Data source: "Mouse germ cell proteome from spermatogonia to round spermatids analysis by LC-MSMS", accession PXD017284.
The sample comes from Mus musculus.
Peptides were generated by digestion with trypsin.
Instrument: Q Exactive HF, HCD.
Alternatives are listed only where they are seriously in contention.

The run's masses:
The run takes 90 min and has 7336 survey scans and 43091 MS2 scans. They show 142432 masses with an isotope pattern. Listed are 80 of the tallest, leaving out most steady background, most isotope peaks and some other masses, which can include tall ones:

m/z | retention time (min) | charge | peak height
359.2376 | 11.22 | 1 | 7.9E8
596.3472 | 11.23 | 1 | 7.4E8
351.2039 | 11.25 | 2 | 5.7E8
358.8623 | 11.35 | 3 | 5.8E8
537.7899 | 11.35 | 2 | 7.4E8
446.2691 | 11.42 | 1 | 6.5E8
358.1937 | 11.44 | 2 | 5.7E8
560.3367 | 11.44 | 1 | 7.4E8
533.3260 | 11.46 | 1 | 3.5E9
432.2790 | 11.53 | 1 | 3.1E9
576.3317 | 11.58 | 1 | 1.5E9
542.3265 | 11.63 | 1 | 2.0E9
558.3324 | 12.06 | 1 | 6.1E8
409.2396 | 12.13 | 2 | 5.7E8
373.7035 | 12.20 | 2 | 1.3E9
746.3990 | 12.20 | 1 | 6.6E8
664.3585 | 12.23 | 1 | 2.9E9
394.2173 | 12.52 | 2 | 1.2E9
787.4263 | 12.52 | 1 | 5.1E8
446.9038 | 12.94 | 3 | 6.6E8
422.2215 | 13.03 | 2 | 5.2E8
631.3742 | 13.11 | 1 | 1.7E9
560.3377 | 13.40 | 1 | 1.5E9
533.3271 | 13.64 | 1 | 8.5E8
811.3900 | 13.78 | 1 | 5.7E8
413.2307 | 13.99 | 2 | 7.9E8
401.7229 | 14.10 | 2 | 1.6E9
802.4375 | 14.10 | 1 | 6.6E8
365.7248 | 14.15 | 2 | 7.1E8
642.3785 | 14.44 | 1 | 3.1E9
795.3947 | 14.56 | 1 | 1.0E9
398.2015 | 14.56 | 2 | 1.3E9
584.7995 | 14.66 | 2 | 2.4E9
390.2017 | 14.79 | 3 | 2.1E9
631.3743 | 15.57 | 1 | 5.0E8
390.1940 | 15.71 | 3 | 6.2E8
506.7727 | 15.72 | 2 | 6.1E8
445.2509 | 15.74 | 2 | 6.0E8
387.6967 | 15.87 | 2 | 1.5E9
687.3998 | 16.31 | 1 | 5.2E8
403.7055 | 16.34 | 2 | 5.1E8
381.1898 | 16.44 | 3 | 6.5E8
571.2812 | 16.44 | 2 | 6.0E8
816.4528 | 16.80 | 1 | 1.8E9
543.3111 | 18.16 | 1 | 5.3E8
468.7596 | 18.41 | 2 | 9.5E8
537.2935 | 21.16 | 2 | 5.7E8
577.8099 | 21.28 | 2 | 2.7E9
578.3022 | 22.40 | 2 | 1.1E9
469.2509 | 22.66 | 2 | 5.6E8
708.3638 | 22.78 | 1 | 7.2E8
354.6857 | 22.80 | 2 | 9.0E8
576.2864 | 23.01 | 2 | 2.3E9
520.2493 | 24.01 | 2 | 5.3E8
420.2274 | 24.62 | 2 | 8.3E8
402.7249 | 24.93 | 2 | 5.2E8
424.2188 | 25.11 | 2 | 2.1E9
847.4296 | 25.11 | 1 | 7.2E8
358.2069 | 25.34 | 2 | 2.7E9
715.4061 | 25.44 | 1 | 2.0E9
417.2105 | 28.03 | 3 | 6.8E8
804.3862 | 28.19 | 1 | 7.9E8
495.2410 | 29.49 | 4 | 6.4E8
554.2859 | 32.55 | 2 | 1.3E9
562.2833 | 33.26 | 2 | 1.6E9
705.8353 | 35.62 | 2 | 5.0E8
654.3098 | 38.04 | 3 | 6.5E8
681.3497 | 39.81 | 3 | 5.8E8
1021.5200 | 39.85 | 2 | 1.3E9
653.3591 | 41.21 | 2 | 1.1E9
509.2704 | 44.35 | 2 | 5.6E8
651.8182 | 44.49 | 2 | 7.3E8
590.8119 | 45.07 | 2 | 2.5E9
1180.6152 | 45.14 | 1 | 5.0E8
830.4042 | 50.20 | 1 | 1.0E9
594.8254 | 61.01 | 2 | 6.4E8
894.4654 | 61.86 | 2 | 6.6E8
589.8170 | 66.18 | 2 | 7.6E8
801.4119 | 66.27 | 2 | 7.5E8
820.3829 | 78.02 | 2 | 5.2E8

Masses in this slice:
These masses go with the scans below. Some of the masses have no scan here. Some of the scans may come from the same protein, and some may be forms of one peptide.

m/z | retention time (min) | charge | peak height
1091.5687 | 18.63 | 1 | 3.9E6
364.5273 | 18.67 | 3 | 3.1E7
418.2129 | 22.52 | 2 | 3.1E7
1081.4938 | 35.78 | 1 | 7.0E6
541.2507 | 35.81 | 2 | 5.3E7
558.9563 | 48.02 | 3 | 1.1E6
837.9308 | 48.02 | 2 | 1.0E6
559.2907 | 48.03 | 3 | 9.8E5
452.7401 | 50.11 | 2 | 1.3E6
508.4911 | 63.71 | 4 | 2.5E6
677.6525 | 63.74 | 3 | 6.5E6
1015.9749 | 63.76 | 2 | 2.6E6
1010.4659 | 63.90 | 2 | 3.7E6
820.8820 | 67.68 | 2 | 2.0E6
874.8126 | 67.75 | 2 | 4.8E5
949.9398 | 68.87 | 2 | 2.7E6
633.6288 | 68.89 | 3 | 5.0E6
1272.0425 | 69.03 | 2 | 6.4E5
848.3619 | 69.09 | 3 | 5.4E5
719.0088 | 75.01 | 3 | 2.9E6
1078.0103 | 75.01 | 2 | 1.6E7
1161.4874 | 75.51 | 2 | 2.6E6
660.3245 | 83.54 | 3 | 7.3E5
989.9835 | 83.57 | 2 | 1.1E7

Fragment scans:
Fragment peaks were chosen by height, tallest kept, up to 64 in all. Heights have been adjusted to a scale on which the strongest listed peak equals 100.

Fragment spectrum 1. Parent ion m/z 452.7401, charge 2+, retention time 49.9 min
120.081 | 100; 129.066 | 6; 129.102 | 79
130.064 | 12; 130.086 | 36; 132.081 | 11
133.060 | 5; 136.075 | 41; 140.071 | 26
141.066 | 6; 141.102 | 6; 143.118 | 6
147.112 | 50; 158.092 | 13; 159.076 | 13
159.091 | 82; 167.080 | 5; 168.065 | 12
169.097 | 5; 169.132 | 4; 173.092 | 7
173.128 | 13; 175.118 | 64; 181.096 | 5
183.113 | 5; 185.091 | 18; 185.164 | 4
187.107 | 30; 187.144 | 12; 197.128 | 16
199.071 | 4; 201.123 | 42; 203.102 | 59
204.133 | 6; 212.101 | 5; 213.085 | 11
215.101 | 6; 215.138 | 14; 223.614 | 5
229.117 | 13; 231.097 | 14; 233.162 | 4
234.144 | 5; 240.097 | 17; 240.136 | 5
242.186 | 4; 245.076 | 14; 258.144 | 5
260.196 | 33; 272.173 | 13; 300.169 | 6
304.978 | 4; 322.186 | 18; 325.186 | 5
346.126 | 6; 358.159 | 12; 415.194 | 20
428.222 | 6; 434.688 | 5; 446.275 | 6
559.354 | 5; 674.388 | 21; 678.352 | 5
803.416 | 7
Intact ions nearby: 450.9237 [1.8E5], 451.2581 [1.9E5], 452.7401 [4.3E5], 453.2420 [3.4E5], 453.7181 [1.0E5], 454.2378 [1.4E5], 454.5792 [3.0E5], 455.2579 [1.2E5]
Annotated peaks: y1-H2O = 129.102, y1-NH3 = 130.086, y1 = 147.112, Imm-W = 159.091, a2 = 203.102, b2-H2O = 213.085, b2 = 231.097, y2-H2O = 242.186, y2 = 260.196, b3 = 346.126, int. EDL = 358.159, int. DLW = 415.194, y3 = 446.275, y4 = 559.354, y5 = 674.388, y6 = 803.416
Sequences that fit:
  TEDLWLK	99%
From: Dual serine/threonine and tyrosine protein kinase (Dstyk, Q6XUX1)

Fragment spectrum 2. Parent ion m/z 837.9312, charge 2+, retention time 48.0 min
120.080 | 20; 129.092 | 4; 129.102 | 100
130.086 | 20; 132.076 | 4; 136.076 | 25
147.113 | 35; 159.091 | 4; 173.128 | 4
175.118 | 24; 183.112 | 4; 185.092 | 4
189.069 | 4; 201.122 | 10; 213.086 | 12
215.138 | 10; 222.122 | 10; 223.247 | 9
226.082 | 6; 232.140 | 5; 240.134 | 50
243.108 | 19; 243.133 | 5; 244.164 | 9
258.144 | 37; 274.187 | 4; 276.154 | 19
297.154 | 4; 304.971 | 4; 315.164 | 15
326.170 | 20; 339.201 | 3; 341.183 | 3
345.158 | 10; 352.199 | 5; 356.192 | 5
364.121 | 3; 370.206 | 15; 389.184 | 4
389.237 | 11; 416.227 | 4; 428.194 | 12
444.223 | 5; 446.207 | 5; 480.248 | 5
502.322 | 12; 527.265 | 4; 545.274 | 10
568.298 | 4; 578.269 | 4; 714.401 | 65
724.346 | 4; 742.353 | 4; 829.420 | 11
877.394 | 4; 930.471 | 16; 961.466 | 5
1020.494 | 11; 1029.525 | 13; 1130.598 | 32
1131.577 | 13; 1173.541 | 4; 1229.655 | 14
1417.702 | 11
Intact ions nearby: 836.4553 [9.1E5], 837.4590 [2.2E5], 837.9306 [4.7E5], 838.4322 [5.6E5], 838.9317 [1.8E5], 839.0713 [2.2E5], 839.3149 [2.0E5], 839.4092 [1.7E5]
Annotated peaks: y1-H2O = 129.102, y1-NH3 = 130.086, y1 = 147.113, int. VT-CO = 173.128, int. VT-H2O = 183.112, int. DP-CO = 185.092, int. GM = 189.069, int. VT = 201.122, int. DP = 213.086, int. IE-CO = 215.138, b2-H2O = 240.134, int. IE = 243.133, b2 = 258.144, y2 = 276.154, b3-H2O = 297.154, b3 = 315.164, int. PDL = 326.170, int. GMVT = 389.184, y3 = 389.237, b4-H2O = 428.194, b4 = 446.207, y4 = 502.322, b5-H2O = 527.265, b5 = 545.274, int. PDLIE = 568.298, b11-H2O²⁺ = 578.269, y6 = 714.401, y7 = 829.420, y8 = 930.471, b9 = 961.466, y10 = 1130.598, b11 = 1173.541, y11 = 1229.655, y13 = 1417.702
Sequences that fit:
  EKGMVTVTDPDLIEK	99%
From: Ubiquitin-like modifier-activating enzyme 6 (Uba6, Q8C7R4)

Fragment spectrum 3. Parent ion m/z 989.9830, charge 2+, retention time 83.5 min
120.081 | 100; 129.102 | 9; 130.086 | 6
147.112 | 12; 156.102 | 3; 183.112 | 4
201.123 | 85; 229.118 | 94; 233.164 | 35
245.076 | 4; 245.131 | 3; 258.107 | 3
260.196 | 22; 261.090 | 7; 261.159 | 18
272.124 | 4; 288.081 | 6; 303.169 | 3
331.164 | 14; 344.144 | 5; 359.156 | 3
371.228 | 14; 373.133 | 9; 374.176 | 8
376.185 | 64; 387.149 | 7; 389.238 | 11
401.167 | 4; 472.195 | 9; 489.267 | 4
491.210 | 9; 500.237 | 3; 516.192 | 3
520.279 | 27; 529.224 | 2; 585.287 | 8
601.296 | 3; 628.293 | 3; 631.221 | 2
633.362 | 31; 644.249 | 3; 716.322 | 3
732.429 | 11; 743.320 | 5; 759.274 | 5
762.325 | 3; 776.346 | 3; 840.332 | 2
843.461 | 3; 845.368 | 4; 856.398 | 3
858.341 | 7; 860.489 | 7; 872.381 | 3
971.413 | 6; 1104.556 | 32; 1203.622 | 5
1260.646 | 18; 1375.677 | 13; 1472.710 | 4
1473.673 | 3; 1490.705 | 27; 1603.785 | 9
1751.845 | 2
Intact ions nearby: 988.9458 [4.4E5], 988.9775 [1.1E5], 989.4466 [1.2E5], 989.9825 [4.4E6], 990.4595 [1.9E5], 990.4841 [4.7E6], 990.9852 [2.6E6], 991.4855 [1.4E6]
Annotated peaks: Imm-F = 120.081, y1-H2O = 129.102, y1-NH3 = 130.086, y1 = 147.112, a2 = 201.123, b2 = 229.118, int. IF-CO = 233.164, int. DE = 245.076, int. LM = 245.131, int. EQ = 258.107, y2 = 260.196, int. ME = 261.090, int. IF = 261.159, int. DGV = 272.124, int. DDG = 288.081, int. LDD = 344.144, y3-H2O = 371.228, int. DEQ = 373.133, int. LME = 374.176, b3 = 376.185, int. DDGV = 387.149, y3 = 389.238, int. LDDG = 401.167, b4 = 489.267, int. FLDD = 491.210, y4 = 520.279, y5 = 633.362, y6 = 732.429, b7 = 776.346, y7-NH3 = 843.461, y7 = 860.489, y9 = 1104.556, y10 = 1203.622, y11 = 1260.646, y12 = 1375.677, y13-NH3 = 1473.673, y13 = 1490.705, y14 = 1603.785
Sequences that fit:
  DIFLDDGVDEQVLMELK	99%
From: Transcription initiation factor IIA subunit 1 (Gtf2a1, Q99PM3)

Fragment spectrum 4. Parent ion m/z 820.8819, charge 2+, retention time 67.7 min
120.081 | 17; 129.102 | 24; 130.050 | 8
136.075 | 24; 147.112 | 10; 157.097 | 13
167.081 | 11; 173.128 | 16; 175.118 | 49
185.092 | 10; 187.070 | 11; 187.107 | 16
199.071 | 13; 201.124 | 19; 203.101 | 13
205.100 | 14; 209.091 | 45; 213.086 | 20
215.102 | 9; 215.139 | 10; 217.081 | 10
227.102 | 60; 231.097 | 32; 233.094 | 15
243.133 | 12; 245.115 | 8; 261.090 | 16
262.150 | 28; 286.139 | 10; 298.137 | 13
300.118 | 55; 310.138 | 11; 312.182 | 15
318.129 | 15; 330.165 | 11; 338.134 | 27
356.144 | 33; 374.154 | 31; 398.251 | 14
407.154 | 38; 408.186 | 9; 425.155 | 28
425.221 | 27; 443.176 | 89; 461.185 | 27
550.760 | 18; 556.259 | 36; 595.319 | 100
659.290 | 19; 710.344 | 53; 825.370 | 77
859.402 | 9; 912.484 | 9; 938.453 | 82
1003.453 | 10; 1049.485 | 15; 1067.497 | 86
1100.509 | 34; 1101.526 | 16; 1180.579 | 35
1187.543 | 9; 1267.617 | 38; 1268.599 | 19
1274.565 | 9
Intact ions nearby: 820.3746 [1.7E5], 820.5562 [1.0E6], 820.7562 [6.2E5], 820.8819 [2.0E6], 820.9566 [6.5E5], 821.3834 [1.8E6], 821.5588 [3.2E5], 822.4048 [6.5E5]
Annotated peaks: Imm-Y = 136.075, int. SL-CO = 173.128, y1 = 175.118, int. ES-H2O = 199.071, int. SL = 201.124, int. TE-CO = 203.101, int. TE-H2O = 213.086, int. LE-CO = 215.139, int. ES = 217.081, b2-H2O = 227.102, int. TE = 231.097, int. LE = 243.133, b2 = 245.115, y2 = 262.150, int. DGL = 286.139, int. TES-H2O = 300.118, int. TES = 318.129, int. ESL = 330.165, b3-H2O = 356.144, b3 = 374.154, y3-NH3 = 408.186, b4-H2O = 443.176, b4 = 461.185, b5-H2O = 556.259, y5 = 595.319, y6 = 710.344, y7 = 825.370, y8 = 938.453, y9-H2O = 1049.485, y9 = 1067.497, y10 = 1180.579, y11 = 1267.617
Sequences that fit:
  [+42.0106]-TTESLEIDDGLYSR	99%
From: Ubiquitin-like modifier-activating enzyme 6 (Uba6, Q8C7R4)

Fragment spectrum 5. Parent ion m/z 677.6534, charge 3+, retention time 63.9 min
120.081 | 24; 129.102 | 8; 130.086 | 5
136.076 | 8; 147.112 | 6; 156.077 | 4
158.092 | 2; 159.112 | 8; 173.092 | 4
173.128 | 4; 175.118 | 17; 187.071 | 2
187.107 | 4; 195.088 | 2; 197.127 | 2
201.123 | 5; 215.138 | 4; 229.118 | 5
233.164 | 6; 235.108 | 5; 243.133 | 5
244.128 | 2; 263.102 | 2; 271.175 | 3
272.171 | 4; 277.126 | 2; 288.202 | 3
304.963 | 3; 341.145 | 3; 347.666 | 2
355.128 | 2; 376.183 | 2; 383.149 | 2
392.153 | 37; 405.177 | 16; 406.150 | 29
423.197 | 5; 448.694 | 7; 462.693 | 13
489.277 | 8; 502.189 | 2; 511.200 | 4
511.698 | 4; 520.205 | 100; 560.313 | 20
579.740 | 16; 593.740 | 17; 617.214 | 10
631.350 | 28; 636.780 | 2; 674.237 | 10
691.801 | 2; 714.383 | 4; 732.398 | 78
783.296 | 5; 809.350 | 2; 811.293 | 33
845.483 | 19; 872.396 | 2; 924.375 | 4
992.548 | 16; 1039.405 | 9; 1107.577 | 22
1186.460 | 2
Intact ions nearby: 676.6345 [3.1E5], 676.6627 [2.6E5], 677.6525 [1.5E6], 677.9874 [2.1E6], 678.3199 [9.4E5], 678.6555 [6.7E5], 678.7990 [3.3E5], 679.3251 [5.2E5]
Annotated peaks: Imm-F = 120.081, y1-NH3 = 158.092, int. TA = 173.092, y1 = 175.118, int. GH = 195.088, int. IT-H2O = 197.127, int. ID-CO = 201.123, int. IT = 215.138, int. ID = 229.118, int. DF-CO = 235.108, int. TAA = 244.128, int. DF = 263.102, y2-NH3 = 271.175, y2 = 288.202, int. IDF = 376.183, b7²⁺ = 406.150, int. N[+0.9840]GHI = 423.197, b8²⁺ = 462.693, y4 = 489.277, b4 = 502.189, b9-H2O²⁺ = 511.200, b9-H2O²⁺+i = 511.698, b9²⁺ = 520.205, y5 = 560.313, b10²⁺ = 593.740, b5 = 617.214, y6 = 631.350, b6 = 674.237, b12-H2O²⁺ = 691.801, y7-H2O = 714.383, y7 = 732.398, a7 = 783.296, b7 = 811.293, y8 = 845.483, b8 = 924.375, y9 = 992.548, b9 = 1039.405, y10 = 1107.577
Sequences that fit:
  DDDRN[+0.9840]GHIDFITAASNLR	98%
From: Ubiquitin-like modifier-activating enzyme 6 (Uba6, Q8C7R4)

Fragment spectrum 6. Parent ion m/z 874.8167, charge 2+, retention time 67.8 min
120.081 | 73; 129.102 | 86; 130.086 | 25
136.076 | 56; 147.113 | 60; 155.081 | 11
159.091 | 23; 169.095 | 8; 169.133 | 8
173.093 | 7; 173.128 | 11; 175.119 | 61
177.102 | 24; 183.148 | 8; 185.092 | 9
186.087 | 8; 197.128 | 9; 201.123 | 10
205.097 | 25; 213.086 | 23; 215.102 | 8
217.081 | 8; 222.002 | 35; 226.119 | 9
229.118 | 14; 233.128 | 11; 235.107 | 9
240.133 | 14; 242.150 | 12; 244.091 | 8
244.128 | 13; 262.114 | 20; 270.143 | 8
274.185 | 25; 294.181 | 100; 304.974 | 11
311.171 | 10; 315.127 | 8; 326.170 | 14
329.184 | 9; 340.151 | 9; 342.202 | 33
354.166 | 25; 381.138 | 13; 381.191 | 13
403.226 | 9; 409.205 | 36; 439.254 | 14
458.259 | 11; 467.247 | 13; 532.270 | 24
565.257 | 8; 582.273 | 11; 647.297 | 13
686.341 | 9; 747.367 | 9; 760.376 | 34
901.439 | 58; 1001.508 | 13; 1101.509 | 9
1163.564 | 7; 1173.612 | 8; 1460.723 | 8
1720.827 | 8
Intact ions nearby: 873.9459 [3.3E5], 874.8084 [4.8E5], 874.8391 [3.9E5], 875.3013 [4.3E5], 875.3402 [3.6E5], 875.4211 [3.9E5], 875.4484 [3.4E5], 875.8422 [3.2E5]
Annotated peaks: nothing assigned
Sequences that fit: unidentified

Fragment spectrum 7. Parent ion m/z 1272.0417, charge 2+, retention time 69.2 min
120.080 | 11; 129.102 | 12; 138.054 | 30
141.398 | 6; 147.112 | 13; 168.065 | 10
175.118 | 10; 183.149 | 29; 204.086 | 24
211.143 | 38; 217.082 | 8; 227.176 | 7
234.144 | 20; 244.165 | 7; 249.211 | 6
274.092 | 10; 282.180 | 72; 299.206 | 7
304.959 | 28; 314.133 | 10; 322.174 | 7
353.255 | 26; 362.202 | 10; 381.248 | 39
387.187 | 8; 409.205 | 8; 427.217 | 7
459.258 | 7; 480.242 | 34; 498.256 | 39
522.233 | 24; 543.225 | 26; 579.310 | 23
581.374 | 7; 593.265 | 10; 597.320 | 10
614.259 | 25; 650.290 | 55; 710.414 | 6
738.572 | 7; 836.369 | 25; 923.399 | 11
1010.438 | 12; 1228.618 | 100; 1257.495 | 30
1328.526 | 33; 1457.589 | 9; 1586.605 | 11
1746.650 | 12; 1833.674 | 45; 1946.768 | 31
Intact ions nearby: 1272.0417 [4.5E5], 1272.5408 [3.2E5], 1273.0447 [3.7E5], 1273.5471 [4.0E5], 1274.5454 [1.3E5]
Annotated peaks: y1-H2O = 129.102, y1 = 147.112, int. PL-CO = 183.149, int. PL = 211.143, b2 = 217.082, y2 = 234.144, int. PLA = 282.180, b3 = 314.133, y4 = 362.202, int. PLAV = 381.248, b4-H2O = 409.205, b4 = 427.217, b5-H2O = 480.242, b5 = 498.256, y5 = 522.233, b6-H2O = 579.310, y6 = 593.265, b6 = 597.320, y7 = 650.290, b7 = 710.414, y8 = 836.369, y9 = 923.399, y10 = 1010.438, y12 = 1257.495, y13 = 1328.526, y14 = 1457.589, y15 = 1586.605, y16 = 1746.650, y17 = 1833.674, y18 = 1946.768
Sequences that fit:
  SEPLAVLSC[+57.0215]EEASC[+57.0215]SSWGAC[+57.0215]GASK	99%
From: Ubiquitin-like modifier-activating enzyme 6 (Uba6, Q8C7R4)

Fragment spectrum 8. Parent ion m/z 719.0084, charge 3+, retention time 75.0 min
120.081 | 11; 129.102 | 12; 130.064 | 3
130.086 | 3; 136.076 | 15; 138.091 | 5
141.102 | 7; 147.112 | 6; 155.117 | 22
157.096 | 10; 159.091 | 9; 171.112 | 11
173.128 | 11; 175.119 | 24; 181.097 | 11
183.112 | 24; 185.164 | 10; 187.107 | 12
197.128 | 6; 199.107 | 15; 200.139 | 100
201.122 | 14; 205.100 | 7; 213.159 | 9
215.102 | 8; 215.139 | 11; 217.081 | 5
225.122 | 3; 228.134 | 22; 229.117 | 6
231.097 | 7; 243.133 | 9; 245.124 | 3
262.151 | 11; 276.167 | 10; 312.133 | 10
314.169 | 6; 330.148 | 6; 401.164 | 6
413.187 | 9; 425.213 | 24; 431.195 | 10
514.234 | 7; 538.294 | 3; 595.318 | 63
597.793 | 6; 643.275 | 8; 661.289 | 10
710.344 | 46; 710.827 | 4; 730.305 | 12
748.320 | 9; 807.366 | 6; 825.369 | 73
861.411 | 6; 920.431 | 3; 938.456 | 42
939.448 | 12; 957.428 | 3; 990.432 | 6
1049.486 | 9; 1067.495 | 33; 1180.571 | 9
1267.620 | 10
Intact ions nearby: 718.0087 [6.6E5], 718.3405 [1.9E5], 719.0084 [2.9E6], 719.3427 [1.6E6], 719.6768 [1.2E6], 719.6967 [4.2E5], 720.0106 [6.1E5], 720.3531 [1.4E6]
Relative to scan 4, the neutral mass is about 514.25 Da heavier. The peaks in common include scan 4's y2, y5, y6, y7, y8, y9, y10 and y11.
Annotated peaks: Imm-Y = 136.076, int. GL = 171.112, int. SL-CO = 173.128, y1 = 175.119, int. PT-H2O = 181.097, int. SL-H2O = 183.112, int. PT = 199.107, a2 = 200.139, int. SL = 201.122, int. LE-CO = 215.139, int. ES = 217.081, int. LE-H2O = 225.122, b2 = 228.134, int. ID = 229.117, int. TE = 231.097, int. LE = 243.133, y2-NH3 = 245.124, y2 = 262.151, int. PTM = 330.148, int. IDDG = 401.164, y7²⁺ = 413.187, y3 = 425.213, int. PTMT = 431.195, y4 = 538.294, y5 = 595.318, y6 = 710.344, y7-H2O = 807.366, y7 = 825.369, y8 = 938.456, b9-H2O = 957.428, y9-H2O = 1049.486, y9 = 1067.495, y10 = 1180.571, y11 = 1267.620
Sequences that fit:
  NLPTMTTESLEIDDGLYSR	99%
From: Ubiquitin-like modifier-activating enzyme 6 (Uba6, Q8C7R4)

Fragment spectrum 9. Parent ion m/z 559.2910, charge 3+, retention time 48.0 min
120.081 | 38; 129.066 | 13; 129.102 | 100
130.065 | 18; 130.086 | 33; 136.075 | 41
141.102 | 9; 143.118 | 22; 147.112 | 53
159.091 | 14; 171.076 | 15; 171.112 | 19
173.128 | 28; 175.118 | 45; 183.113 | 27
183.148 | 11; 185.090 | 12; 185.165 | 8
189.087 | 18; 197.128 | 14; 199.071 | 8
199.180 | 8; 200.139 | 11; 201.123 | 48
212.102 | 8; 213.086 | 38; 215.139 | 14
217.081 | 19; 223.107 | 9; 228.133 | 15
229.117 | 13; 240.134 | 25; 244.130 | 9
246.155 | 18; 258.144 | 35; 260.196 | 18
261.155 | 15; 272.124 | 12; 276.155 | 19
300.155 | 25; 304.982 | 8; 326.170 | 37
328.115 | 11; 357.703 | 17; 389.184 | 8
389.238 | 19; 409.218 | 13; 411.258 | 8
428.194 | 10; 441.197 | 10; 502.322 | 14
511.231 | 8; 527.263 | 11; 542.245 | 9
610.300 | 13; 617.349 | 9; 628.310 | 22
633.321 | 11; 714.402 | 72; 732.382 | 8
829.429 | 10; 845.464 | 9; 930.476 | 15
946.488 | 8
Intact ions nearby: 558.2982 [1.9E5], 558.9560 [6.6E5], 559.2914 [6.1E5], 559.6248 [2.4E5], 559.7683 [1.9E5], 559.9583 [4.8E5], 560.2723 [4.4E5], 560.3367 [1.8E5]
Annotated peaks: y1-H2O = 129.102, y1-NH3 = 130.086, y1 = 147.112, b2-H2O = 240.134, b2 = 258.144, y2 = 276.155, int. PDL = 326.170, int. DPD = 328.115, y6²⁺ = 357.703, int. GMVT = 389.184, y3 = 389.238, b4-H2O = 428.194, int. DPDL = 441.197, y4 = 502.322, b5-H2O = 527.263, y5 = 617.349, b6-H2O = 628.310, y6 = 714.402, y7 = 829.429, y8 = 930.476
Sequences that fit:
  EKGMVTVTDPDLIEK picked at isotope +1	98%
From: Ubiquitin-like modifier-activating enzyme 6 (Uba6, Q8C7R4)

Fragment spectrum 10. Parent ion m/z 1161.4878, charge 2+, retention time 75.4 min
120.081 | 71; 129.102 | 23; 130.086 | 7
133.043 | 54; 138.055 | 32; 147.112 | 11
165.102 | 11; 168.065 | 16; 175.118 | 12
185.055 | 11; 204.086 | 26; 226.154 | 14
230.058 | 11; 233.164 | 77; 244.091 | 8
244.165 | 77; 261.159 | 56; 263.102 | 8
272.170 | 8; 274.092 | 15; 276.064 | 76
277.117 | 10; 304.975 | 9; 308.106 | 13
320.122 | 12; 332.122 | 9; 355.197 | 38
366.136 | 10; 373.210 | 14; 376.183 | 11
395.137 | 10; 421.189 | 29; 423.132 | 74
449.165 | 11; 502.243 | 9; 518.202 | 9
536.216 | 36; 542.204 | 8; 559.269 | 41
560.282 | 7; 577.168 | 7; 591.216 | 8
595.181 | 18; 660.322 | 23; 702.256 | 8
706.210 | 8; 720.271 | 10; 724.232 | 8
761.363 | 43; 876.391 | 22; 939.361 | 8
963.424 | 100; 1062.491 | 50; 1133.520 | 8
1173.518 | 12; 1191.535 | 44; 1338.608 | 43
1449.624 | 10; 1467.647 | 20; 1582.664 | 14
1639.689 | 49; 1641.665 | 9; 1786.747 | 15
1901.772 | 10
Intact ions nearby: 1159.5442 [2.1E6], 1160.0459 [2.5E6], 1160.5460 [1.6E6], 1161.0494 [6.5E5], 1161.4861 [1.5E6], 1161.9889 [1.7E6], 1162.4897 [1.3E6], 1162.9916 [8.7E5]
Annotated peaks: Imm-F = 120.081, y1-H2O = 129.102, y1-NH3 = 130.086, Imm-C(cam) = 133.043, y1 = 147.112, y2-H2O = 226.154, a2 = 233.164, y2 = 244.165, b2 = 261.159, int. DF = 263.102, int. C[+57.0215]D = 276.064, int. EF = 277.117, int. FC[+57.0215] = 308.106, int. DFG = 320.122, y3-H2O = 355.197, y3 = 373.210, int. FEV = 376.183, b3 = 421.189, int. FC[+57.0215]D = 423.132, int. FGDE = 449.165, y4 = 502.243, b4-H2O = 518.202, b4 = 536.216, y5 = 559.269, y6 = 660.322, y7 = 761.363, y8 = 876.391, y9 = 963.424, y10 = 1062.491, y11-H2O = 1173.518, y11 = 1191.535, y12 = 1338.608, y13-H2O = 1449.624, y13 = 1467.647, y14 = 1582.664, y15 = 1639.689, y16 = 1786.747, y17 = 1901.772
Sequences that fit:
  LFC[+57.0215]DFGDEFEVSDTTGEEPK	99%
From: Ubiquitin-like modifier-activating enzyme 6 (Uba6, Q8C7R4)

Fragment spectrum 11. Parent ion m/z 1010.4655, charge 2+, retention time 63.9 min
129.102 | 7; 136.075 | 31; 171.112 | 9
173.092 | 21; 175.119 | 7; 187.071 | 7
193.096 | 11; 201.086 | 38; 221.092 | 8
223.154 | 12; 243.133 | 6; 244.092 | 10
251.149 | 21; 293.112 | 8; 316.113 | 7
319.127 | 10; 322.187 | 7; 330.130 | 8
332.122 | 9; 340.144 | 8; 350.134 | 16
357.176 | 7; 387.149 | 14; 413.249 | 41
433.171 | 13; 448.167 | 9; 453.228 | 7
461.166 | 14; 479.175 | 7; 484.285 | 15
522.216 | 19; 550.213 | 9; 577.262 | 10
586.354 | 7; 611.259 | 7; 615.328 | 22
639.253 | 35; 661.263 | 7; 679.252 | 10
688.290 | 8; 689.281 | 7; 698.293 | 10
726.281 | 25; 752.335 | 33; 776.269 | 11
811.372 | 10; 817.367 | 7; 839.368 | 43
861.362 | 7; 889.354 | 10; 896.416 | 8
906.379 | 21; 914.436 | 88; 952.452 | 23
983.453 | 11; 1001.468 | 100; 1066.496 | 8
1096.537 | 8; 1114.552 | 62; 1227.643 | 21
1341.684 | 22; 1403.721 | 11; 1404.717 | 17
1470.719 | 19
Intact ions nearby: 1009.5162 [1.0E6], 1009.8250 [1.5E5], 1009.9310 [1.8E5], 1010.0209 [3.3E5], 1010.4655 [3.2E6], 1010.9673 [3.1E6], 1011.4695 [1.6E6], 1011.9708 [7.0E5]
Annotated peaks: y1-H2O = 129.102, Imm-Y = 136.075, a2 = 173.092, int. EG = 187.071, int. GY-CO = 193.096, b2 = 201.086, int. GY = 221.092, int. EN = 244.092, int. YE = 293.112, int. EEG = 316.113, b3 = 330.130, int. EGY-H2O = 332.122, int. EGY = 350.134, int. ENL = 357.176, b4 = 387.149, y3 = 413.249, int. EEGY = 479.175, y4 = 484.285, a5 = 522.216, b5 = 550.213, y5 = 615.328, b6 = 679.252, b7-NH3 = 776.269, b8-NH3 = 889.354, b8 = 906.379, y8 = 914.436, y9-H2O = 983.453, y9 = 1001.468, y10-H2O = 1096.537, y10 = 1114.552, y11 = 1227.643, y12 = 1341.684, y13 = 1470.719
Sequences that fit:
  AEEGYENLLSPSDMAH[+15.9949]IK	55%
  AEEGYENLLSPSDM[+15.9949]AHIK	45%
Localization is not certain.
From: Alpha-2-macroglobulin receptor-associated protein (Lrpap1, P55302)

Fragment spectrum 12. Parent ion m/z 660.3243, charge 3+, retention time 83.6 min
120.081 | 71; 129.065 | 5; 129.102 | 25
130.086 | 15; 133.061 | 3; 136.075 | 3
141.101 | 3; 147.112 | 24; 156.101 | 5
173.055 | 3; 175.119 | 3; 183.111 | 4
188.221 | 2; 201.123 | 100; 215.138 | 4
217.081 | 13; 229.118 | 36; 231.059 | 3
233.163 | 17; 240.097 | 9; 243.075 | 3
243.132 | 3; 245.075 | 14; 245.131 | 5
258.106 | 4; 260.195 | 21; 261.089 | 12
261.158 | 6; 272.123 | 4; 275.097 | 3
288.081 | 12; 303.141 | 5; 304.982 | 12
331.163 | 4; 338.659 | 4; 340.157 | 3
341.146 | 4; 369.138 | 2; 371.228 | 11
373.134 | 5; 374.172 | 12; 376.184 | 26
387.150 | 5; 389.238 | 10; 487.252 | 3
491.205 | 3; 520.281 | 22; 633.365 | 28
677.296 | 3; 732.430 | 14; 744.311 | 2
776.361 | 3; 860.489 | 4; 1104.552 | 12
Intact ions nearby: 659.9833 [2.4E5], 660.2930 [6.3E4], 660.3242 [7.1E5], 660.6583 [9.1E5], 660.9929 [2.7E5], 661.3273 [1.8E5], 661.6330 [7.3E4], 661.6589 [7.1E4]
The same neutral mass as scan 3, at another charge and at about the same time. The peaks in common include that scan's y1, y2, y3, y4, y5, y6, y7 and y9.
Annotated peaks: Imm-F = 120.081, y1-H2O = 129.102, y1-NH3 = 130.086, y1 = 147.112, int. DG = 173.055, a2 = 201.123, int. EL-CO = 215.138, int. DE-CO = 217.081, b2 = 229.118, int. DD = 231.059, int. IF-CO = 233.163, int. EQ-H2O = 240.097, int. EL = 243.132, int. DE = 245.075, int. LM = 245.131, int. EQ = 258.106, y2 = 260.195, int. ME = 261.089, int. IF = 261.158, int. DGV = 272.123, int. DDG = 288.081, y3-H2O = 371.228, int. DEQ = 373.134, int. LME = 374.172, b3 = 376.184, int. DDGV = 387.150, y3 = 389.238, y4 = 520.281, y5 = 633.365, y6 = 732.430, b7 = 776.361, y7 = 860.489, y9 = 1104.552
Sequences that fit:
  DIFLDDGVDEQVLMELK	99%
From: Transcription initiation factor IIA subunit 1 (Gtf2a1, Q99PM3)

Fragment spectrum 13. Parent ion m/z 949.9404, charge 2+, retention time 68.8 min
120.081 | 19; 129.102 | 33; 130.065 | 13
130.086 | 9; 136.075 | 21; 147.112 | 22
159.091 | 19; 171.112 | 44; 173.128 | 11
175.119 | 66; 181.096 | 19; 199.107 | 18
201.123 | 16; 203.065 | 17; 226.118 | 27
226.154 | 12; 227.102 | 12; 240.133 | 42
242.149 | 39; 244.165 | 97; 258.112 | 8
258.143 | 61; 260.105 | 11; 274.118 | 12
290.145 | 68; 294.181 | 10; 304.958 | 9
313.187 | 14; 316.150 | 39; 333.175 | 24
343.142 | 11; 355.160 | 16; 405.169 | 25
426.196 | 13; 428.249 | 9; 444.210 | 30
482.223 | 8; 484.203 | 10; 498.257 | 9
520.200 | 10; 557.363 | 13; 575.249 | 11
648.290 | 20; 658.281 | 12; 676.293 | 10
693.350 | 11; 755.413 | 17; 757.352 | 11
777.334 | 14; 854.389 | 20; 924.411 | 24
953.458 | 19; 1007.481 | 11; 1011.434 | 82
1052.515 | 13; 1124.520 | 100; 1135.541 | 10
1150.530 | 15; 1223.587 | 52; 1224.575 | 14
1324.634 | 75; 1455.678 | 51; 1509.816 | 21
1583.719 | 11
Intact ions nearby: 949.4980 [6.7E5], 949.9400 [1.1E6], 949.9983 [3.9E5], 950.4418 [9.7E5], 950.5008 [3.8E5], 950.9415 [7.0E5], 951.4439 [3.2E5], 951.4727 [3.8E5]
Annotated peaks: Imm-F = 120.081, int. TV-CO = 173.128, y1 = 175.119, int. TV = 201.123, b2 = 203.065, int. EK-H2O = 240.133, int. LQ = 242.149, int. EK = 258.143, int. QM = 260.105, y2 = 290.145, b3 = 316.150, y3 = 405.169, b4-H2O = 426.196, b4 = 444.210, y4 = 520.200, b5 = 575.249, y5 = 648.290, b6-H2O = 658.281, b6 = 676.293, b7-H2O = 757.352, y6 = 777.334, y7 = 924.411, y8 = 1011.434, y9 = 1124.520, y10 = 1223.587, y11 = 1324.634, y12 = 1455.678, y13 = 1583.719
Sequences that fit:
  SDLQMTVLSFEKDDDR	99%
From: Ubiquitin-like modifier-activating enzyme 6 (Uba6, Q8C7R4)

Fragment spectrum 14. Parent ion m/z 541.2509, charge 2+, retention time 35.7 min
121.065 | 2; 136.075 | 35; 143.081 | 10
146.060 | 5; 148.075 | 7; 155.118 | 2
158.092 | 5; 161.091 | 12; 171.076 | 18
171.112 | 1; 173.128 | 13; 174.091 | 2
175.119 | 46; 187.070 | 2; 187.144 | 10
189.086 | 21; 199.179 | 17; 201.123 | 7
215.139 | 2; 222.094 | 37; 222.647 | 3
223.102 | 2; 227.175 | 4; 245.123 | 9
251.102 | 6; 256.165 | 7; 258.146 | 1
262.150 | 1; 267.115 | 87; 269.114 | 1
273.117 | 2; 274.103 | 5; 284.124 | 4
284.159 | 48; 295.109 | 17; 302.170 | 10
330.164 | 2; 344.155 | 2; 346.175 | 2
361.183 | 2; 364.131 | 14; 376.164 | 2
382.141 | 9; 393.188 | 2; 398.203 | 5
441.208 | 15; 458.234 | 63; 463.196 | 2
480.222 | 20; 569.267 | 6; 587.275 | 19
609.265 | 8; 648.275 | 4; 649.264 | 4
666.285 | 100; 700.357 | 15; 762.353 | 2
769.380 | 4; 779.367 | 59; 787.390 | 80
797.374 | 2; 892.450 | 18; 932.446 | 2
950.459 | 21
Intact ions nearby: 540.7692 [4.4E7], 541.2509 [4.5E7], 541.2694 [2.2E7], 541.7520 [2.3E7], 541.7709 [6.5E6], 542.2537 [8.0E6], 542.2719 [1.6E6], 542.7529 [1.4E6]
Annotated peaks: Imm-Y = 136.075, y1-NH3 = 158.092, int. SI-CO = 173.128, y1 = 175.119, int. AD = 187.070, int. SI = 201.123, int. YS = 251.102, a2 = 267.115, y2-NH3 = 273.117, int. PAD = 284.124, b2 = 295.109, int. SIE = 330.164, y3-NH3 = 344.155, y3 = 361.183, b3-H2O = 364.131, b3 = 382.141, y4-NH3 = 441.208, y4 = 458.234, y5-H2O = 569.267, y5 = 587.275, y6 = 700.357, y7-H2O = 769.380, y7 = 787.390, y8-H2O = 932.446, y8 = 950.459
Sequences that fit:
  MYSIEPADR	99%
From: Ubiquitin-like modifier-activating enzyme 6 (Uba6, Q8C7R4)
Probable co-eluting peptide: STIIGESMSR, charge 2, m/z 540.77; its peaks: b2 = 189.086, y2 = 262.150, b3 = 302.170, y3 = 393.188, y4 = 480.222, y5 = 609.265, y6 = 666.285, y7 = 779.367, y8 = 892.450

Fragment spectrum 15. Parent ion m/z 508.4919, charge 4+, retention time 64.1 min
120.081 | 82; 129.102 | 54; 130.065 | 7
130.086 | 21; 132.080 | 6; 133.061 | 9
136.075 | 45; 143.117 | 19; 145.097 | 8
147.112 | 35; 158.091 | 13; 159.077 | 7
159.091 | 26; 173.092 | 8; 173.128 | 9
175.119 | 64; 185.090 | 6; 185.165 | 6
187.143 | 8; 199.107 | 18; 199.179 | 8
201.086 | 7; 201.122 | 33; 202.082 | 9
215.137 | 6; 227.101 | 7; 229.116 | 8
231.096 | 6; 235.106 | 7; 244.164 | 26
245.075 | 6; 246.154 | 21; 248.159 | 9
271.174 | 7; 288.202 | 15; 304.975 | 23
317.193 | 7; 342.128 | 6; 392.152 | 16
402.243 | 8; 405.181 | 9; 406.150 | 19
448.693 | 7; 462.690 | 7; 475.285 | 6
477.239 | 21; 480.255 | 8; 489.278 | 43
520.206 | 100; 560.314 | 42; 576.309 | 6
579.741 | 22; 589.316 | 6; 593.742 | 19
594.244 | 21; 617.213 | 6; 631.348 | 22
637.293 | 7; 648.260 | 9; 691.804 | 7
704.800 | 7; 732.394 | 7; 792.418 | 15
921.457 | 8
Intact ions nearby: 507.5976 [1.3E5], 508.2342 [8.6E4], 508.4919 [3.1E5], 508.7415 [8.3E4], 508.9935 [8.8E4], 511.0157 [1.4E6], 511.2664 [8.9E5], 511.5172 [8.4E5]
Same neutral mass as scan 5, in a different charge state and at about the same time. Shared peaks include scan 5's b9²⁺, b10²⁺, y1, y2, y4, y5, y6 and y7.
Annotated peaks: Imm-F = 120.081, int. TA-CO = 145.097, y1-NH3 = 158.091, int. AS = 159.077, int. TA = 173.092, y1 = 175.119, int. IT-CO = 187.143, int. ID-CO = 201.122, int. SN = 202.082, int. IT = 215.137, int. ID = 229.116, y2-NH3 = 271.174, y2 = 288.202, y3 = 402.243, b7²⁺ = 406.150, b8²⁺ = 462.690, y4 = 489.278, b9²⁺ = 520.206, y5 = 560.314, b10²⁺ = 593.742, b10²⁺+i = 594.244, b5 = 617.213, y6 = 631.348, b12-H2O²⁺ = 691.804, y7 = 732.394
Sequences that fit:
  DDDRN[+0.9840]GHIDFITAASNLR	95%
From: Ubiquitin-like modifier-activating enzyme 6 (Uba6, Q8C7R4)

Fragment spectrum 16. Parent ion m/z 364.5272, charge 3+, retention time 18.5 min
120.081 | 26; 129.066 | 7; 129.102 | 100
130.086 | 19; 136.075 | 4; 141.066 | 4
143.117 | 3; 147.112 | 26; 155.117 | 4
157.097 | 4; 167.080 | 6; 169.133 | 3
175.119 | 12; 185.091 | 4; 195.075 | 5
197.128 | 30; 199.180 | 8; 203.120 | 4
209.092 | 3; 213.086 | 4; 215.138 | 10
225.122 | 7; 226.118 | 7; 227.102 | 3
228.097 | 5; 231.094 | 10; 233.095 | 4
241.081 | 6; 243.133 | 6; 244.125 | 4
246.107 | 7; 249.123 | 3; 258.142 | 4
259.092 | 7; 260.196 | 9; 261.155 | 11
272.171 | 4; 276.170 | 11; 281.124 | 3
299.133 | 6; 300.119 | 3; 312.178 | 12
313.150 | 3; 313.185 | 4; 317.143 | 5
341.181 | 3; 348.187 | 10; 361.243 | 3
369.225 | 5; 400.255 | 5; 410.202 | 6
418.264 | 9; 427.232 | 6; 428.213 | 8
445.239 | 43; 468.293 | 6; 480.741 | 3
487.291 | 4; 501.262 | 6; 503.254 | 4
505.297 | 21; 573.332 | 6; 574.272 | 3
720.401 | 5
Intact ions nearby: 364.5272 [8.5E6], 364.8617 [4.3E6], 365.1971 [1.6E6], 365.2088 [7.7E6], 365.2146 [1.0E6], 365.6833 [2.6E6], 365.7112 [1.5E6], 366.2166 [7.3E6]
Annotated peaks: Imm-F = 120.081, y1-H2O = 129.102, y1-NH3 = 130.086, y1 = 147.112, a2 = 215.138, b2-H2O = 225.122, b2 = 243.133, y2-NH3 = 244.125, y2 = 261.155, int. PSN-H2O = 281.124, int. PSN = 299.133, int. KPS = 313.185, y3 = 348.187, y4-H2O = 427.232, y4-NH3 = 428.213, y4 = 445.239, y8-H2O²⁺ = 480.741, y5 = 573.332, y6 = 720.401
Sequences that fit:
  IEEFKPSNK	99%
From: Ubiquitin-like modifier-activating enzyme 6 (Uba6, Q8C7R4)

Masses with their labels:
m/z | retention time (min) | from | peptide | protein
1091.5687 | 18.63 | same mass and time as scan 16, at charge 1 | IEEFKPSNK | Uba6
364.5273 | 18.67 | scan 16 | IEEFKPSNK | Uba6
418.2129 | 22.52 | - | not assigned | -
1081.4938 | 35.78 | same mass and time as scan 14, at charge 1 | MYSIEPADR | Uba6
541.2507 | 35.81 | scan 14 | MYSIEPADR | Uba6
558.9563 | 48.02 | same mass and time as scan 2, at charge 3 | EKGMVTVTDPDLIEK | Uba6
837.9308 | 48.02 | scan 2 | EKGMVTVTDPDLIEK | Uba6
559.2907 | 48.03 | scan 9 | EKGMVTVTDPDLIEK picked at isotope +1 | Uba6
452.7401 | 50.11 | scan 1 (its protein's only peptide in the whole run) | TEDLWLK | Dstyk (rests on one peptide)
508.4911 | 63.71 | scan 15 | DDDRN[+0.9840]GHIDFITAASNLR | Uba6
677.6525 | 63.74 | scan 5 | DDDRN[+0.9840]GHIDFITAASNLR | Uba6
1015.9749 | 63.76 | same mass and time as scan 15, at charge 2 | DDDRN[+0.9840]GHIDFITAASNLR | Uba6
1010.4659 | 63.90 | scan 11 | AEEGYENLLSPSDMAH[+15.9949]IK (site uncertain) | Lrpap1
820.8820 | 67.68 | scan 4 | [+42.0106]-TTESLEIDDGLYSR | Uba6
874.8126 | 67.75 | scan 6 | not assigned | -
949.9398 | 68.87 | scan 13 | SDLQMTVLSFEKDDDR | Uba6
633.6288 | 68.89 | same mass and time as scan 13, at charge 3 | SDLQMTVLSFEKDDDR | Uba6
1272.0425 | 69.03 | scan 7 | SEPLAVLSC[+57.0215]EEASC[+57.0215]SSWGAC[+57.0215]GASK | Uba6
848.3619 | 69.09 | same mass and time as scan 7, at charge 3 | SEPLAVLSC[+57.0215]EEASC[+57.0215]SSWGAC[+57.0215]GASK | Uba6
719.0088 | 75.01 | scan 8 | NLPTMTTESLEIDDGLYSR | Uba6
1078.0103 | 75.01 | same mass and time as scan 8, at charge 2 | NLPTMTTESLEIDDGLYSR | Uba6
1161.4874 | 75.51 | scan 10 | LFC[+57.0215]DFGDEFEVSDTTGEEPK | Uba6
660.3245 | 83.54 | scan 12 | DIFLDDGVDEQVLMELK | Gtf2a1
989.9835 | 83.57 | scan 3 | DIFLDDGVDEQVLMELK | Gtf2a1

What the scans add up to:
- Scans 2, 4, 5, 7, 8, 9, 10, 13, 14, 15 and 16: 9 peptides of Ubiquitin-like modifier-activating enzyme 6 (Uba6, Q8C7R4). These scans cover residues 4-46, 195-214, 489-503, 792-800, 840-869 and 872-880 of its 1053 residues.